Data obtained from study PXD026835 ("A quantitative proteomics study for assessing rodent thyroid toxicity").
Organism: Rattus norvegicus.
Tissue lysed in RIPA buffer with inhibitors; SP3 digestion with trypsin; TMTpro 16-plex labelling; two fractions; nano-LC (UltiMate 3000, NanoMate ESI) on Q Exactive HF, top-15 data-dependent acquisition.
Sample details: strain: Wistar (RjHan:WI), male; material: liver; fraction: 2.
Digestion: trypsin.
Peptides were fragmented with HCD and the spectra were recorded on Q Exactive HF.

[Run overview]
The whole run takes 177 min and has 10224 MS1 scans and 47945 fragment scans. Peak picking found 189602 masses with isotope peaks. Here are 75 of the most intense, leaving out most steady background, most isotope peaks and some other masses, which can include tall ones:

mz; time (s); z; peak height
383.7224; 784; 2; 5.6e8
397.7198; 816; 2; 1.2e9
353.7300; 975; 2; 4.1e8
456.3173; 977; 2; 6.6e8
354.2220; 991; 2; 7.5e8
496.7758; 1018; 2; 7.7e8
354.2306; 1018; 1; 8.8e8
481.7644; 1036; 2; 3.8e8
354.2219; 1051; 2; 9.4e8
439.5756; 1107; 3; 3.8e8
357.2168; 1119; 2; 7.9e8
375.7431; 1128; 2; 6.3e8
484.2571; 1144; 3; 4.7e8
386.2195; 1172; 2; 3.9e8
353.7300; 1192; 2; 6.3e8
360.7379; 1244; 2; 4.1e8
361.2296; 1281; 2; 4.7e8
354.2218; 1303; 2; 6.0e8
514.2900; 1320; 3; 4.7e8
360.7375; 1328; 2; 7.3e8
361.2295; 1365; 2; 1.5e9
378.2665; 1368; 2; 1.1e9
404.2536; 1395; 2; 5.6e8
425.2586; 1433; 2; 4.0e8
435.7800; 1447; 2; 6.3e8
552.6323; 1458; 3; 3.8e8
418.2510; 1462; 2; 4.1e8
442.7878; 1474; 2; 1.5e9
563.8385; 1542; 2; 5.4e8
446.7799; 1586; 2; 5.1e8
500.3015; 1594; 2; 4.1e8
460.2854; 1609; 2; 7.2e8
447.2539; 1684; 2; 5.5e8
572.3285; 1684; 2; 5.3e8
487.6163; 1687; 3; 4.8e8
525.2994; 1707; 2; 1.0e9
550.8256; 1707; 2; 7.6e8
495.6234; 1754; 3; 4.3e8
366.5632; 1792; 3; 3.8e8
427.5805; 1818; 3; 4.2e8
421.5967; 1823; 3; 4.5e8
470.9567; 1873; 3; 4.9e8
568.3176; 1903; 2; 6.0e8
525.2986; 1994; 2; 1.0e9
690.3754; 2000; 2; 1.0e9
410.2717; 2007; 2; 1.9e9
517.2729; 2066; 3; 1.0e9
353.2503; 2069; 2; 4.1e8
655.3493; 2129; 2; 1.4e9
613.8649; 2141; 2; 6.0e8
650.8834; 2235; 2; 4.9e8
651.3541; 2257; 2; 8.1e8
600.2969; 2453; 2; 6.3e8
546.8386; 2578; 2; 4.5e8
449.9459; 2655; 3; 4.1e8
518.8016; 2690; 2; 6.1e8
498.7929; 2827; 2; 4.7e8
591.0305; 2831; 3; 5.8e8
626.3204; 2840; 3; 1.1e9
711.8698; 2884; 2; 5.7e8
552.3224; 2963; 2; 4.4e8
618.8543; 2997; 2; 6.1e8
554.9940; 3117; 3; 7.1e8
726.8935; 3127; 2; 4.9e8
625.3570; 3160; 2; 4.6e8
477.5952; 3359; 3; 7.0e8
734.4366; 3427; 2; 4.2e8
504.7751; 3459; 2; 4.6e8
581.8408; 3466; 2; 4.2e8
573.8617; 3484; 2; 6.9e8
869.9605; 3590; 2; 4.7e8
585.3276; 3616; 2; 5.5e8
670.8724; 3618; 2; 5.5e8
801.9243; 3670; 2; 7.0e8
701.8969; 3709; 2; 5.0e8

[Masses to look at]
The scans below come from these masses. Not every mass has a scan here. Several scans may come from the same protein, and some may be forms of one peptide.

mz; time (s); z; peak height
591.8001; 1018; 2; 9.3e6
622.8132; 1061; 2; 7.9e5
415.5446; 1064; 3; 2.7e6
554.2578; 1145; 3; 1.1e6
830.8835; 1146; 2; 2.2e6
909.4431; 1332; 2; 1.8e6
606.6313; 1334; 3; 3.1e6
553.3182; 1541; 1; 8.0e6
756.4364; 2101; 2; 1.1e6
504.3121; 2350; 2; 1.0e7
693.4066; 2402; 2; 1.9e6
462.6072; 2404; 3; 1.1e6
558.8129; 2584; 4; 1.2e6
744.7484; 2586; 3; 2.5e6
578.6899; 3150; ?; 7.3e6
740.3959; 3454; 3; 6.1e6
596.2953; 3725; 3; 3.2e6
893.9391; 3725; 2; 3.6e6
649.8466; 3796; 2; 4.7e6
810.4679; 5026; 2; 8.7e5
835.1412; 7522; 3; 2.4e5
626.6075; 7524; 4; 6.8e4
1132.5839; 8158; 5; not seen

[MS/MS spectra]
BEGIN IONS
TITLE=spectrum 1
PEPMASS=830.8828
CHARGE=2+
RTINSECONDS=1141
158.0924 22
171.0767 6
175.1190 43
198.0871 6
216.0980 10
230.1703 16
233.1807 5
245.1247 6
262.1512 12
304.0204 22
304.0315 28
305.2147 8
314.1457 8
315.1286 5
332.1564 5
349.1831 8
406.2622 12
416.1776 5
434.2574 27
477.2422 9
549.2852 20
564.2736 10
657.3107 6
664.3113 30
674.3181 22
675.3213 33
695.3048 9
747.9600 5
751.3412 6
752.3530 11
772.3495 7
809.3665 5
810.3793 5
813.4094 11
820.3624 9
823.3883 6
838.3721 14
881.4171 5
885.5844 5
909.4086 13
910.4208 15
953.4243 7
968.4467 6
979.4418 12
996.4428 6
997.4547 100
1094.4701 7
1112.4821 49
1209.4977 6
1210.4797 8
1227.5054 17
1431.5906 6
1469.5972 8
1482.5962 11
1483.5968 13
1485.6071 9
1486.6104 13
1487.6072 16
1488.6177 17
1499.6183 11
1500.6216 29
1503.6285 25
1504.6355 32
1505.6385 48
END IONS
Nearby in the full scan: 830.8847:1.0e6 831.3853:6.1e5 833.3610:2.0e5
First choice: (tmtpro)-EDDSSASTSQSSR 0.99
Labelled peaks:
y1-NH3: 158.09
y1: 175.12
int. SQ-H2O: 198.09
int. SQ: 216.10
y2-NH3: 245.12
y2: 262.15
tag ion: 305.21
y3-NH3: 332.16
y3: 349.18
a1: 406.26
b1: 434.26
y4: 477.24
b2: 549.29
y5: 564.27
b3: 664.31
b4: 751.34
y7: 752.35
a5: 810.38
b5-H2O: 820.36
y8: 823.39
b5: 838.37
a6: 881.42
b6: 909.41
y9: 910.42
a7: 968.45
y10-H2O: 979.44
b7: 996.44
y10: 997.45
y11-H2O: 1094.47
y11: 1112.48
y12-H2O: 1209.50
y12-NH3: 1210.48
y12: 1227.51

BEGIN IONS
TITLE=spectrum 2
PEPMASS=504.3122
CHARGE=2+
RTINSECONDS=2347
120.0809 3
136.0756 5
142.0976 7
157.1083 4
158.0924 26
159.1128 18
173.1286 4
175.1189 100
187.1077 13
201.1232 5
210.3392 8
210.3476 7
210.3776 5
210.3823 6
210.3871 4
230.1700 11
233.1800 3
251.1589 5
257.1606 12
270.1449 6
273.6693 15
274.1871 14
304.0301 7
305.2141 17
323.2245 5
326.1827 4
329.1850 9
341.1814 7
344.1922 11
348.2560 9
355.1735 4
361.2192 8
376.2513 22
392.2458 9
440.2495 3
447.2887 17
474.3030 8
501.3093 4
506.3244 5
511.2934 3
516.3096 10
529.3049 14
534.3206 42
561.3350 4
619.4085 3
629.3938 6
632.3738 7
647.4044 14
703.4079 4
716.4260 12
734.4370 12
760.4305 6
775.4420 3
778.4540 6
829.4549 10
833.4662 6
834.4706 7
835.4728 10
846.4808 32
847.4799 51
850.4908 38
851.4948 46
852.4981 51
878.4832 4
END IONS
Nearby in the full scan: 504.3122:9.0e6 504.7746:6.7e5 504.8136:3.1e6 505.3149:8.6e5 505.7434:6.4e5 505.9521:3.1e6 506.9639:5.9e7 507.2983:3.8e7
First choice: (tmtpro)-AASISVR 0.99
Labelled peaks:
y1-H2O: 157.11
y1-NH3: 158.09
int. SV-CO: 159.11
int. SI-CO: 173.13
y1: 175.12
int. SV: 187.11
int. SI: 201.12
y2-NH3: 257.16
y2: 274.19
tag ion: 305.21
y3-NH3: 344.19
a1: 348.26
y3: 361.22
b1: 376.25
b2: 447.29
y4: 474.30
a3: 506.32
b3-H2O: 516.31
b3: 534.32
y5: 561.34
a4: 619.41
b4-H2O: 629.39
y6: 632.37
b4: 647.40
b5-H2O: 716.43
b5: 734.44

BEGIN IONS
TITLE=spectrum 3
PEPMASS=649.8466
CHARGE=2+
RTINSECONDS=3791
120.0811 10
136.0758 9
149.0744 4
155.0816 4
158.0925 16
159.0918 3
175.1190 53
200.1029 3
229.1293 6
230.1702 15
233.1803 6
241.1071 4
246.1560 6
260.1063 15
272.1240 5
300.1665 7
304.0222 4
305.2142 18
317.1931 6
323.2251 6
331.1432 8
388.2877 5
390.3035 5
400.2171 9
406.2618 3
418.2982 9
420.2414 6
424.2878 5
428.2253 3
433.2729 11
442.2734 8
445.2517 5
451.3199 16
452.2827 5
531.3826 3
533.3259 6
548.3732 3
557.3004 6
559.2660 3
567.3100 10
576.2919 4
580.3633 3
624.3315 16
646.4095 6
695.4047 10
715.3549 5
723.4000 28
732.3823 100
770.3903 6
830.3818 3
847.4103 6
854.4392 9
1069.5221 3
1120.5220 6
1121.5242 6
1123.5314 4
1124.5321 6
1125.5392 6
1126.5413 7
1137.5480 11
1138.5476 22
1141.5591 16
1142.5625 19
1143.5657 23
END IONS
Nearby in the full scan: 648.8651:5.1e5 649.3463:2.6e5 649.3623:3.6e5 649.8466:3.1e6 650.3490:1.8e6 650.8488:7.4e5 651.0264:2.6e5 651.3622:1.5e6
First choice: (tmtpro)-FDGVMQAAR 0.99
Labelled peaks:
immonium F: 120.08
y1-NH3: 158.09
y1: 175.12
int. QA: 200.10
y2-NH3: 229.13
y2: 246.16
int. MQ: 260.11
int. DGV: 272.12
y3-NH3: 300.17
tag ion: 305.21
y3: 317.19
int. MQA: 331.14
a1: 424.29
y4-NH3: 428.23
y4: 445.25
b1: 452.28
y5-NH3: 559.27
b2: 567.31
y5: 576.29
b3: 624.33
a4: 695.40
y7-NH3: 715.35
b4: 723.40
y7: 732.38
y8-NH3: 830.38
y8: 847.41
b5: 854.44

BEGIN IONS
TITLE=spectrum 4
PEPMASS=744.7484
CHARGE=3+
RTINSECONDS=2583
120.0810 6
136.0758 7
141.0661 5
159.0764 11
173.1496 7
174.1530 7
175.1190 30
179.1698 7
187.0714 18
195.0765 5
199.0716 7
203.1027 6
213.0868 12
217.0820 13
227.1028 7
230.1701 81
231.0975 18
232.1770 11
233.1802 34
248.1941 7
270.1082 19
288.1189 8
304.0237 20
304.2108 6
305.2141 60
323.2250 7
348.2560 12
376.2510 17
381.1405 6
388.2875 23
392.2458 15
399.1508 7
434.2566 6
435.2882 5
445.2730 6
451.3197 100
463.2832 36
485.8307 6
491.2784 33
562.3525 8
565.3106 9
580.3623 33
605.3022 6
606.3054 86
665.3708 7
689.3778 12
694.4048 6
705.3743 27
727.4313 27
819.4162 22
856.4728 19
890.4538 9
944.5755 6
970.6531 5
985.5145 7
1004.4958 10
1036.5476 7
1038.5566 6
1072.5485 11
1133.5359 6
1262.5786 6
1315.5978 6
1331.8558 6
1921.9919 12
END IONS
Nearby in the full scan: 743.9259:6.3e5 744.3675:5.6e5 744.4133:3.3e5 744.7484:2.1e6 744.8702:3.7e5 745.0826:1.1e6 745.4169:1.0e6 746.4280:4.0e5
First choice: (tmtpro)-ADDVNANEESK(tmtpro)K(tmtpro) 0.99
Labelled peaks:
tag ion: 305.21
a1: 348.26
b1: 376.25
y1: 451.32
a2: 463.28
y3++: 485.83
b2: 491.28
b3: 606.31
b4: 705.37
b5: 819.42
b6: 890.45
y3: 970.65
b7: 1004.50
b8: 1133.54
b9: 1262.58

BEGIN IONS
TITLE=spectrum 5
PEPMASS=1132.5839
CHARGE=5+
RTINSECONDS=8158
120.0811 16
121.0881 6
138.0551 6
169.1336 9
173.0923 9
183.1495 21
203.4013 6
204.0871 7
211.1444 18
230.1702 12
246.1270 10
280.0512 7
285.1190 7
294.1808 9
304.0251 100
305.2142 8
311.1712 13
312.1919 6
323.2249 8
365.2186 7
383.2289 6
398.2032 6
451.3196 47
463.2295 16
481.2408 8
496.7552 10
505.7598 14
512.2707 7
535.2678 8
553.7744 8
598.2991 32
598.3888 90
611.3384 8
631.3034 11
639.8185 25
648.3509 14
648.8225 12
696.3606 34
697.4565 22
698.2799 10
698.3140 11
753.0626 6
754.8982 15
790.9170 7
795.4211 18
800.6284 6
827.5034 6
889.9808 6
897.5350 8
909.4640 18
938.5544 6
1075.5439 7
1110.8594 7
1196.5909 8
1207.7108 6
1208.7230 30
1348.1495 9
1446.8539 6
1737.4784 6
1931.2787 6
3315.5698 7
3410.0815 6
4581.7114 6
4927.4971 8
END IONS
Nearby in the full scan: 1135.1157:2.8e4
First choice: unassigned

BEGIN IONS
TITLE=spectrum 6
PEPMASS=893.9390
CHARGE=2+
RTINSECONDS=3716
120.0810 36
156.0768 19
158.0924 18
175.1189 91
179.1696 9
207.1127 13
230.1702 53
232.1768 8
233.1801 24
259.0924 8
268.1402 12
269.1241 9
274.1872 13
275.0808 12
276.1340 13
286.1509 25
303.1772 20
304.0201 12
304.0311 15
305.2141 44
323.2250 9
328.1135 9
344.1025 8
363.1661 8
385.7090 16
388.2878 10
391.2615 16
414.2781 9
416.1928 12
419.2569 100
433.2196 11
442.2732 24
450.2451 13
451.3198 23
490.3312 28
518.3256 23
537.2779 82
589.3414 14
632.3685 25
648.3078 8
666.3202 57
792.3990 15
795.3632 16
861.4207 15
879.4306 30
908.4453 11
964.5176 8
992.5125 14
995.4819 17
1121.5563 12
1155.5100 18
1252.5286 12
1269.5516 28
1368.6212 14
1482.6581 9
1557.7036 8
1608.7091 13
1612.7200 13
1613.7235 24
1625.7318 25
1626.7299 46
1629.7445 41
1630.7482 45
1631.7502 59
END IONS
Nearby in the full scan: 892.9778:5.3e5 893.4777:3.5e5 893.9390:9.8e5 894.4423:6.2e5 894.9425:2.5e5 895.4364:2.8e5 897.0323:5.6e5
First choice: (tmtpro)-NVNC(cam)SIEESFQR 0.99
Labelled peaks:
immonium F: 120.08
y1-NH3: 158.09
y1: 175.12
int. EE: 259.09
int. NC(cam): 275.08
int. FQ: 276.13
y2-NH3: 286.15
y2: 303.18
tag ion: 305.21
int. SFQ: 363.17
a1: 391.26
b1: 419.26
y3-NH3: 433.22
y3: 450.25
a2: 490.33
b2: 518.33
y4: 537.28
b3: 632.37
y5-H2O: 648.31
y5: 666.32
b4: 792.40
y6: 795.36
b5-H2O: 861.42
b5: 879.43
y7: 908.45
a6: 964.52
b6: 992.51
y8: 995.48
b7: 1121.56
y9: 1155.51
y10-NH3: 1252.53
y10: 1269.55
y11: 1368.62

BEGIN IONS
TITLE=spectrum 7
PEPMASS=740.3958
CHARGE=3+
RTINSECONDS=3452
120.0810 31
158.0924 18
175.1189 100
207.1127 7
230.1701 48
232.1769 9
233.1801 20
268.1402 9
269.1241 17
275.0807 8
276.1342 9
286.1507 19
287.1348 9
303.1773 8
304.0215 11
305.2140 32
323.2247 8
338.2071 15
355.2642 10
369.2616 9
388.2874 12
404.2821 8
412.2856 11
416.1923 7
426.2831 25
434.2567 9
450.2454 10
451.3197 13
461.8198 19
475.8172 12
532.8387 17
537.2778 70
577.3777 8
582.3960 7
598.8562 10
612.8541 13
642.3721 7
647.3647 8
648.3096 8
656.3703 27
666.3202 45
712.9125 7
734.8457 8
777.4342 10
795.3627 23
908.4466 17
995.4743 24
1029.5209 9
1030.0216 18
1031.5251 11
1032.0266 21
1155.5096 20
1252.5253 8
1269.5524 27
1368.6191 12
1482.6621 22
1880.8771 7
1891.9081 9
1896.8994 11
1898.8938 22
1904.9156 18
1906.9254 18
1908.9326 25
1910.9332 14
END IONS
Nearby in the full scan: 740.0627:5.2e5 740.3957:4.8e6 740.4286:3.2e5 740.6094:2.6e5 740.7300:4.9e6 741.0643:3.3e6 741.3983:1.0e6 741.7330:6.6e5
Against scan 6, this peptide measures about 432.30 Da heavier. The peaks in common include that scan's y4, y5, y6, y7, y8, y9, y10 and y11.
First choice: (tmtpro)-K(tmtpro)NVNC(cam)SIEESFQR 0.99
Labelled peaks:
immonium F: 120.08
y1-NH3: 158.09
y1: 175.12
int. NC(cam): 275.08
int. FQ: 276.13
y2-NH3: 286.15
y2: 303.18
tag ion: 305.21
b1++: 369.26
b2++: 426.28
y3: 450.25
b3++: 475.82
b4++: 532.84
y4: 537.28
b5++: 612.85
b6-H2O++: 647.36
y5-H2O: 648.31
b6++: 656.37
y5: 666.32
b7++: 712.91
b8++: 777.43
y6: 795.36
y7: 908.45
y8: 995.47
y9: 1155.51
y10-NH3: 1252.53
y10: 1269.55
y11: 1368.62
y12: 1482.66

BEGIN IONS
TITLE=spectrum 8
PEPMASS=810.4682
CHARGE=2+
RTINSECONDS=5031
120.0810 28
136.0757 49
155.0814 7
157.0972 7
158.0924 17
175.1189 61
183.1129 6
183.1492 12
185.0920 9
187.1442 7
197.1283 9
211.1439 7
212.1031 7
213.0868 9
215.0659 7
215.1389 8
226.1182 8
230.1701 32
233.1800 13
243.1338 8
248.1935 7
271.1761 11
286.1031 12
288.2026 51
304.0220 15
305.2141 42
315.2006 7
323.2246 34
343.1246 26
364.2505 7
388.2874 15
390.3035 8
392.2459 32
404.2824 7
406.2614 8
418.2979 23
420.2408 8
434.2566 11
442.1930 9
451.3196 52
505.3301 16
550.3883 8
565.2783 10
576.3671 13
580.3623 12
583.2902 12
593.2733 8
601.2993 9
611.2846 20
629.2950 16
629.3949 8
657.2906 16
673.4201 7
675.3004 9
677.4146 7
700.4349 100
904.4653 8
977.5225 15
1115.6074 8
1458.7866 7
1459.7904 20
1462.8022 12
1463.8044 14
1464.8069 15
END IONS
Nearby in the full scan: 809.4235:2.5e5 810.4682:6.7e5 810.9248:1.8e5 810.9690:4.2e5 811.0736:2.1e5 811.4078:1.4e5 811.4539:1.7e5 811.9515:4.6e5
First choice: (tmtpro)-SLATAGDGLIELR 0.99
Labelled peaks:
y1-NH3: 158.09
y1: 175.12
y2-NH3: 271.18
y2: 288.20
tag ion: 305.21
a1: 364.25
b1: 392.25
b2: 505.33
b3: 576.37
b4: 677.41
y6: 700.43
b8: 977.52
y11: 1115.61

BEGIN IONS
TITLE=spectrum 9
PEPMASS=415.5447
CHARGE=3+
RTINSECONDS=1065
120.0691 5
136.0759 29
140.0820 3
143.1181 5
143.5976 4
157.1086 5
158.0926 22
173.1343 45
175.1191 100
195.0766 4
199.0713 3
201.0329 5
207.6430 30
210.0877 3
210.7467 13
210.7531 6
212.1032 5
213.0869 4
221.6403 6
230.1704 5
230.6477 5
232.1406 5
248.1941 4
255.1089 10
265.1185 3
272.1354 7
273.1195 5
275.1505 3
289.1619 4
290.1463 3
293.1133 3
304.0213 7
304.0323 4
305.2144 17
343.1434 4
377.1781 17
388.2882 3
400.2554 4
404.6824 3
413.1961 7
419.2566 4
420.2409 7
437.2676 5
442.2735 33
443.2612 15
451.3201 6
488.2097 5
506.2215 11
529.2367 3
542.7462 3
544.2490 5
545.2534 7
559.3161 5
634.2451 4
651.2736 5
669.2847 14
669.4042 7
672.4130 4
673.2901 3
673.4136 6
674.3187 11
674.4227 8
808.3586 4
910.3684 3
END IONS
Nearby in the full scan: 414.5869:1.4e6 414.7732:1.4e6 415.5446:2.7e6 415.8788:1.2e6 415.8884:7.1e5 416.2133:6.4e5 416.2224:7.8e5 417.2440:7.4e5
First choice: (tmtpro)-DRYESDR 0.99
Labelled peaks:
immonium Y: 136.08
y1-H2O: 157.11
y1-NH3: 158.09
y1: 175.12
int. YE-CO: 265.12
y2-H2O: 272.14
y2-NH3: 273.12
y2: 290.15
int. YE: 293.11
tag ion: 305.21
y3: 377.18
y6-NH3++: 404.68
y6++: 413.20
b1: 420.24
y4-H2O: 488.21
y4: 506.22
b2-NH3: 559.32
y5-H2O: 651.27
y5: 669.28
y6-NH3: 808.36

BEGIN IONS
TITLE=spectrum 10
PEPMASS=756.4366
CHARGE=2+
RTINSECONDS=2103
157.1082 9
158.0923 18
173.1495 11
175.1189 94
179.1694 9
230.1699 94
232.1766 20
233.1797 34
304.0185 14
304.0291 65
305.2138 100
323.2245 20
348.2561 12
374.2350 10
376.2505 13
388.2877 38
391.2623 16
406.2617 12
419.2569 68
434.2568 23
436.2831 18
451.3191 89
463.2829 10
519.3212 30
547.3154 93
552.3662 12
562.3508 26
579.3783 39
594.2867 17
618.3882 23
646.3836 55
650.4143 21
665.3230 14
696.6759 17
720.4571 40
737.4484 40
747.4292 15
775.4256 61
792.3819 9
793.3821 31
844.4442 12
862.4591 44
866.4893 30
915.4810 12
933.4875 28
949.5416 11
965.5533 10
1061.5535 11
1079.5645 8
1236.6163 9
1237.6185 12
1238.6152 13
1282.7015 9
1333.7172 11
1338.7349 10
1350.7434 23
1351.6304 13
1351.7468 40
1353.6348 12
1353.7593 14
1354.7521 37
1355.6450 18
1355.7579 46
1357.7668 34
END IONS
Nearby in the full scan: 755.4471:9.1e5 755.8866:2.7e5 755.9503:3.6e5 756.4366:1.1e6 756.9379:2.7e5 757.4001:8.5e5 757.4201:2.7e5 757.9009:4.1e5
First choice: (tmtpro)-NQVESAQK(tmtpro) 0.99
Labelled peaks:
tag ion: 305.21
a1: 391.26
b1: 419.26
y1: 451.32
a2: 519.32
b2: 547.32
y2-NH3: 562.35
y2: 579.38
a3: 618.39
b3: 646.38
y3: 650.41
y4: 737.45
p-H2O++: 747.43
b4: 775.43
b5-H2O: 844.44
b5: 862.46
y5: 866.49
b6-H2O: 915.48
b6: 933.49
y6: 965.55
b7: 1061.55

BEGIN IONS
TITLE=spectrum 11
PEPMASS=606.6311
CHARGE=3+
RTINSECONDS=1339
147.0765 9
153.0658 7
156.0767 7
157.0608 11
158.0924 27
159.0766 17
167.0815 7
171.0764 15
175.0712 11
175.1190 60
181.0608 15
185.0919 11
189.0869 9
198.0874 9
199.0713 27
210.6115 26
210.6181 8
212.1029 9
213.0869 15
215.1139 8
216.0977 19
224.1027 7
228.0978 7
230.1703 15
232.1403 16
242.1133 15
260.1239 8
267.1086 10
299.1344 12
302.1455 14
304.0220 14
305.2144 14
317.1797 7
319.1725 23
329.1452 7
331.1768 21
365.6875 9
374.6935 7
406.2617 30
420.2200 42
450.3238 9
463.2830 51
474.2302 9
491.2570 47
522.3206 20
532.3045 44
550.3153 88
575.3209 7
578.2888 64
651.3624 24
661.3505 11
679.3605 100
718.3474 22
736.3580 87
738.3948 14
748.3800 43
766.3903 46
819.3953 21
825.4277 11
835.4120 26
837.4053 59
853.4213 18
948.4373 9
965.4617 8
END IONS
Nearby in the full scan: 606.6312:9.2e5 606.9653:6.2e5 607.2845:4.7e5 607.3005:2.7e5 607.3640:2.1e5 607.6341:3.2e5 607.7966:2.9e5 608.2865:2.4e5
First choice: (tmtpro)-TGSESSQTGTSATSGR 0.99
Labelled peaks:
int. SS-CO: 147.08
int. SS-H2O: 157.06
y1-NH3: 158.09
int. TG: 159.08
int. TS-H2O: 171.08
int. SS: 175.07
y1: 175.12
int. TS: 189.09
int. SQ-H2O: 198.09
y4++: 210.61
y2-NH3: 215.11
int. SQ: 216.10
y2: 232.14
int. TGT-H2O: 242.11
int. TGT: 260.12
y3-NH3: 302.15
tag ion: 305.21
y3: 319.17
b1: 406.26
y4: 420.22
b2: 463.28
y5-NH3: 474.23
y5: 491.26
a3: 522.32
b3-H2O: 532.30
b3: 550.32
y6: 578.29
a4: 651.36
b4-H2O: 661.35
b4: 679.36
y8-H2O: 718.35
y8: 736.36
a5: 738.39
b5-H2O: 748.38
b5: 766.39
y9-H2O: 819.40
a6: 825.43
b6-H2O: 835.41
y9: 837.41
b6: 853.42
y10-NH3: 948.44
y10: 965.46

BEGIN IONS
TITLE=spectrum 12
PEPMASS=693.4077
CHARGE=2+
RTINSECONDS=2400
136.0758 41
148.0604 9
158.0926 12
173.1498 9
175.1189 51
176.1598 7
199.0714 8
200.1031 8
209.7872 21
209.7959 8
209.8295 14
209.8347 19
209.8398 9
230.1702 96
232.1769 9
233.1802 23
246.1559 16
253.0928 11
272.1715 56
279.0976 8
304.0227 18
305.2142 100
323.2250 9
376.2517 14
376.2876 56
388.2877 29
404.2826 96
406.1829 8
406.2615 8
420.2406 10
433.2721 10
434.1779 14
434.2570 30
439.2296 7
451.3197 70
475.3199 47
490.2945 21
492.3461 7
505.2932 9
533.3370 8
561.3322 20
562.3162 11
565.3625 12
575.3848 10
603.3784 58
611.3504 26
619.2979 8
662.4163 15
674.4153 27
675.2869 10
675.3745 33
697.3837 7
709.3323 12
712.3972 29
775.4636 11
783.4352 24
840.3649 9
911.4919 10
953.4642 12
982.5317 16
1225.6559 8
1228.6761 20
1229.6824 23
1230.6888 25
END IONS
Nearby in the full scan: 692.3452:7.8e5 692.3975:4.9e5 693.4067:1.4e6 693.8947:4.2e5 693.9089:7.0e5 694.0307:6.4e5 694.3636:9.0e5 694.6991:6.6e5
First choice: (tmtpro)-VAQATC(cam)K(tmtpro) 0.99
Labelled peaks:
tag ion: 305.21
a1: 376.29
b1: 404.28
y1: 451.32
b2: 475.32
a3: 575.38
b3: 603.38
y2: 611.35
b4: 674.42
y3: 712.40
b5: 775.46
y4: 783.44
y5: 911.49
y6: 982.53

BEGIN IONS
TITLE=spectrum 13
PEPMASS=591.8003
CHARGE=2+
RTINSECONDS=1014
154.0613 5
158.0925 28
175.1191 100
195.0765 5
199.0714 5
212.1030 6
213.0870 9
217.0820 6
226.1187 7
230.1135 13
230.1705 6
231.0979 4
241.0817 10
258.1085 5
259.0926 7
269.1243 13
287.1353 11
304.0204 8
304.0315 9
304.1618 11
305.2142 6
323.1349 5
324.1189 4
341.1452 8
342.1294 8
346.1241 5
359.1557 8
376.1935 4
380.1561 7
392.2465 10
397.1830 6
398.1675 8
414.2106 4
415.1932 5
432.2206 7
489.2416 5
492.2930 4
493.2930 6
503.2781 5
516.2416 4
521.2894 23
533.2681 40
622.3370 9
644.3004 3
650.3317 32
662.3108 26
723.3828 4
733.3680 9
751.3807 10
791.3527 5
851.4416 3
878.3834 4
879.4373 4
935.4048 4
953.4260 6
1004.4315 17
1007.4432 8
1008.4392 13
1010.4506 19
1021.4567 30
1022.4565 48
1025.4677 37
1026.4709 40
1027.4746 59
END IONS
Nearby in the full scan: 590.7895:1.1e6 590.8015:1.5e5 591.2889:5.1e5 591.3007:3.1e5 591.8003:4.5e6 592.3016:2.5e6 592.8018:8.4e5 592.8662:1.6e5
First choice: (tmtpro)-SEETQER 0.99
Labelled peaks:
y1-NH3: 158.09
y1: 175.12
int. TQ-H2O: 212.10
int. ET-H2O: 213.09
int. TQ: 230.11
int. ET: 231.10
int. EE-H2O: 241.08
int. QE: 258.11
int. EE: 259.09
y2-NH3: 287.14
y2: 304.16
tag ion: 305.21
int. ETQ-H2O: 341.15
int. ETQ: 359.16
b1: 392.25
y3-H2O: 414.21
y3-NH3: 415.19
y3: 432.22
a2: 493.29
b2-H2O: 503.28
y4-NH3: 516.24
b2: 521.29
y4: 533.27
a3: 622.34
y5-H2O: 644.30
b3: 650.33
y5: 662.31
a4: 723.38
b4-H2O: 733.37
b4: 751.38
y6: 791.35
a5: 851.44
b5: 879.44

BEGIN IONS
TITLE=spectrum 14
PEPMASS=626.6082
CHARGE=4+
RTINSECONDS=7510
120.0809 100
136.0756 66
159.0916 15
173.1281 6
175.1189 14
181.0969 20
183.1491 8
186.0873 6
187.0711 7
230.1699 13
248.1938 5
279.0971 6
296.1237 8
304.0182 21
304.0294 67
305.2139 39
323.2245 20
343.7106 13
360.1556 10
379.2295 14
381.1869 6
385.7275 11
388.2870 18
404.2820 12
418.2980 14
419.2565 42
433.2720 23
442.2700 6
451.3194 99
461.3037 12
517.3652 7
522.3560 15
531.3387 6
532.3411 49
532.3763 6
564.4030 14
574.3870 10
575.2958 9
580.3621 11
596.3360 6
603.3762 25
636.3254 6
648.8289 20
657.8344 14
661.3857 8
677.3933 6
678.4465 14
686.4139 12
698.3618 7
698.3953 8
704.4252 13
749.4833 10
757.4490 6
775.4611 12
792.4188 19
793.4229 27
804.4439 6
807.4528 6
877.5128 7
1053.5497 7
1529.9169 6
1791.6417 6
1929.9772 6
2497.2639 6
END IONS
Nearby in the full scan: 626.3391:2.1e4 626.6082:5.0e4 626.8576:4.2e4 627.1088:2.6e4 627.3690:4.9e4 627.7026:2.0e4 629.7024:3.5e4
First choice: (tmtpro)-NLATAYDNFVELVANLK(tmtpro) 0.99
Labelled peaks:
immonium F: 120.08
immonium Y: 136.08
int. AN: 186.09
int. YD: 279.10
tag ion: 305.21
b1: 419.26
y1: 451.32
b2: 532.34
y2: 564.40
b3: 603.38
y3: 678.45
b4-H2O: 686.41
b4: 704.43
y4: 749.48
b5-H2O: 757.45
b5: 775.46
b7: 1053.55

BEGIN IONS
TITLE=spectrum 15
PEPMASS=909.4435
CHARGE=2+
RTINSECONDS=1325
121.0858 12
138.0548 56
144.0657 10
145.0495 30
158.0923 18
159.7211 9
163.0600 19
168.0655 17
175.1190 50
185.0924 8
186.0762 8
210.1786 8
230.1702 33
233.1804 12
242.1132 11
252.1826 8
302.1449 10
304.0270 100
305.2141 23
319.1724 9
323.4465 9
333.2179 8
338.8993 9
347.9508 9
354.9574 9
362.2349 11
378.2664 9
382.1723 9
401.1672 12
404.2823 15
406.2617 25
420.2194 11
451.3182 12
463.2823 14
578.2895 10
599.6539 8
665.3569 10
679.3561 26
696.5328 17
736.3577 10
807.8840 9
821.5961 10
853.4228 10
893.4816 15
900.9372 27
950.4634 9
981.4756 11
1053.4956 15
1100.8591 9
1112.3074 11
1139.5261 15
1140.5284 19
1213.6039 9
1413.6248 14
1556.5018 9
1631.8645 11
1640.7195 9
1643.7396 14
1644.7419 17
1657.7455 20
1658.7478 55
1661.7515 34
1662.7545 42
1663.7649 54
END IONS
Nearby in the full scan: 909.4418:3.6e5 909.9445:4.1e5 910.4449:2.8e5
The same neutral mass as scan 11, in a different charge state and at about the same time. The peaks in common include that scan's b2, b4, b6, y1, y3, y4, y6 and y8.
First choice: (tmtpro)-TGSESSQTGTSATSGR 0.99
Labelled peaks:
y1-NH3: 158.09
y1: 175.12
y3-NH3: 302.14
tag ion: 305.21
y3: 319.17
a1: 378.27
b1: 406.26
y4: 420.22
b2: 463.28
y6: 578.29
b4: 679.36
y8: 736.36
b6: 853.42
p-NH3++: 900.94
b7: 981.48
y12: 1139.53
y12 isotope: 1140.53

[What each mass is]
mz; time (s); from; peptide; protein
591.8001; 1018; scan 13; (tmtpro)-SEETQER; Eif4b
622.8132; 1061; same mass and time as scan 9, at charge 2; (tmtpro)-DRYESDR; Eif4b
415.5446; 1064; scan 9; (tmtpro)-DRYESDR; Eif4b
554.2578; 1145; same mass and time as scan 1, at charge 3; (tmtpro)-EDDSSASTSQSSR; Eif4b
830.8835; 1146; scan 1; (tmtpro)-EDDSSASTSQSSR; Eif4b
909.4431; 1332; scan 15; (tmtpro)-TGSESSQTGTSATSGR; Eif4b
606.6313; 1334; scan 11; (tmtpro)-TGSESSQTGTSATSGR; Eif4b
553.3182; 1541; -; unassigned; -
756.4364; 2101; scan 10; (tmtpro)-NQVESAQK(tmtpro); Lyve1
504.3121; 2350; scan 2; (tmtpro)-AASISVR; Hmgcl
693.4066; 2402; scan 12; (tmtpro)-VAQATC(cam)K(tmtpro); Hmgcl
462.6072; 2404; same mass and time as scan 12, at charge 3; (tmtpro)-VAQATC(cam)K(tmtpro); Hmgcl
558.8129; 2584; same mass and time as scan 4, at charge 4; (tmtpro)-ADDVNANEESK(tmtpro)K(tmtpro); Lyve1
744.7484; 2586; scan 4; (tmtpro)-ADDVNANEESK(tmtpro)K(tmtpro); Lyve1
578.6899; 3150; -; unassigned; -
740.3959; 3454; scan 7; (tmtpro)-K(tmtpro)NVNC(cam)SIEESFQR; Hmgcl
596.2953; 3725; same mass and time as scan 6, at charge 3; (tmtpro)-NVNC(cam)SIEESFQR; Hmgcl
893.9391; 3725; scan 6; (tmtpro)-NVNC(cam)SIEESFQR; Hmgcl
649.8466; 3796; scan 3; (tmtpro)-FDGVMQAAR; Hmgcl
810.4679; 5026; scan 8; (tmtpro)-SLATAGDGLIELR; Phb1
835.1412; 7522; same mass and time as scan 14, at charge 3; (tmtpro)-NLATAYDNFVELVANLK(tmtpro); Pdcd6ip
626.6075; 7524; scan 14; (tmtpro)-NLATAYDNFVELVANLK(tmtpro); Pdcd6ip
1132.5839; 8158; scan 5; unassigned; -

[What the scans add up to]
- Scans 1, 9, 11, 13 and 15: 4 peptides of Eukaryotic translation initiation factor 4B (Eif4b, Q5RKG9). These scans cover residues 226-232, 344-356, 409-415 and 420-435 of its 611 residues.
- Scans 2, 3, 6, 7 and 12: 5 peptides of Hydroxymethylglutaryl-CoA lyase, mitochondrial (Hmgcl, P97519). These scans cover residues 137-165 and 318-324 of its 325 residues.
- Scans 4 and 10: 2 peptides of Lymphatic vessel endothelial hyaluronan receptor 1 (Lyve1, A0ABK0LFD9). These scans cover residues 100-107 and 309-320 of its 343 residues.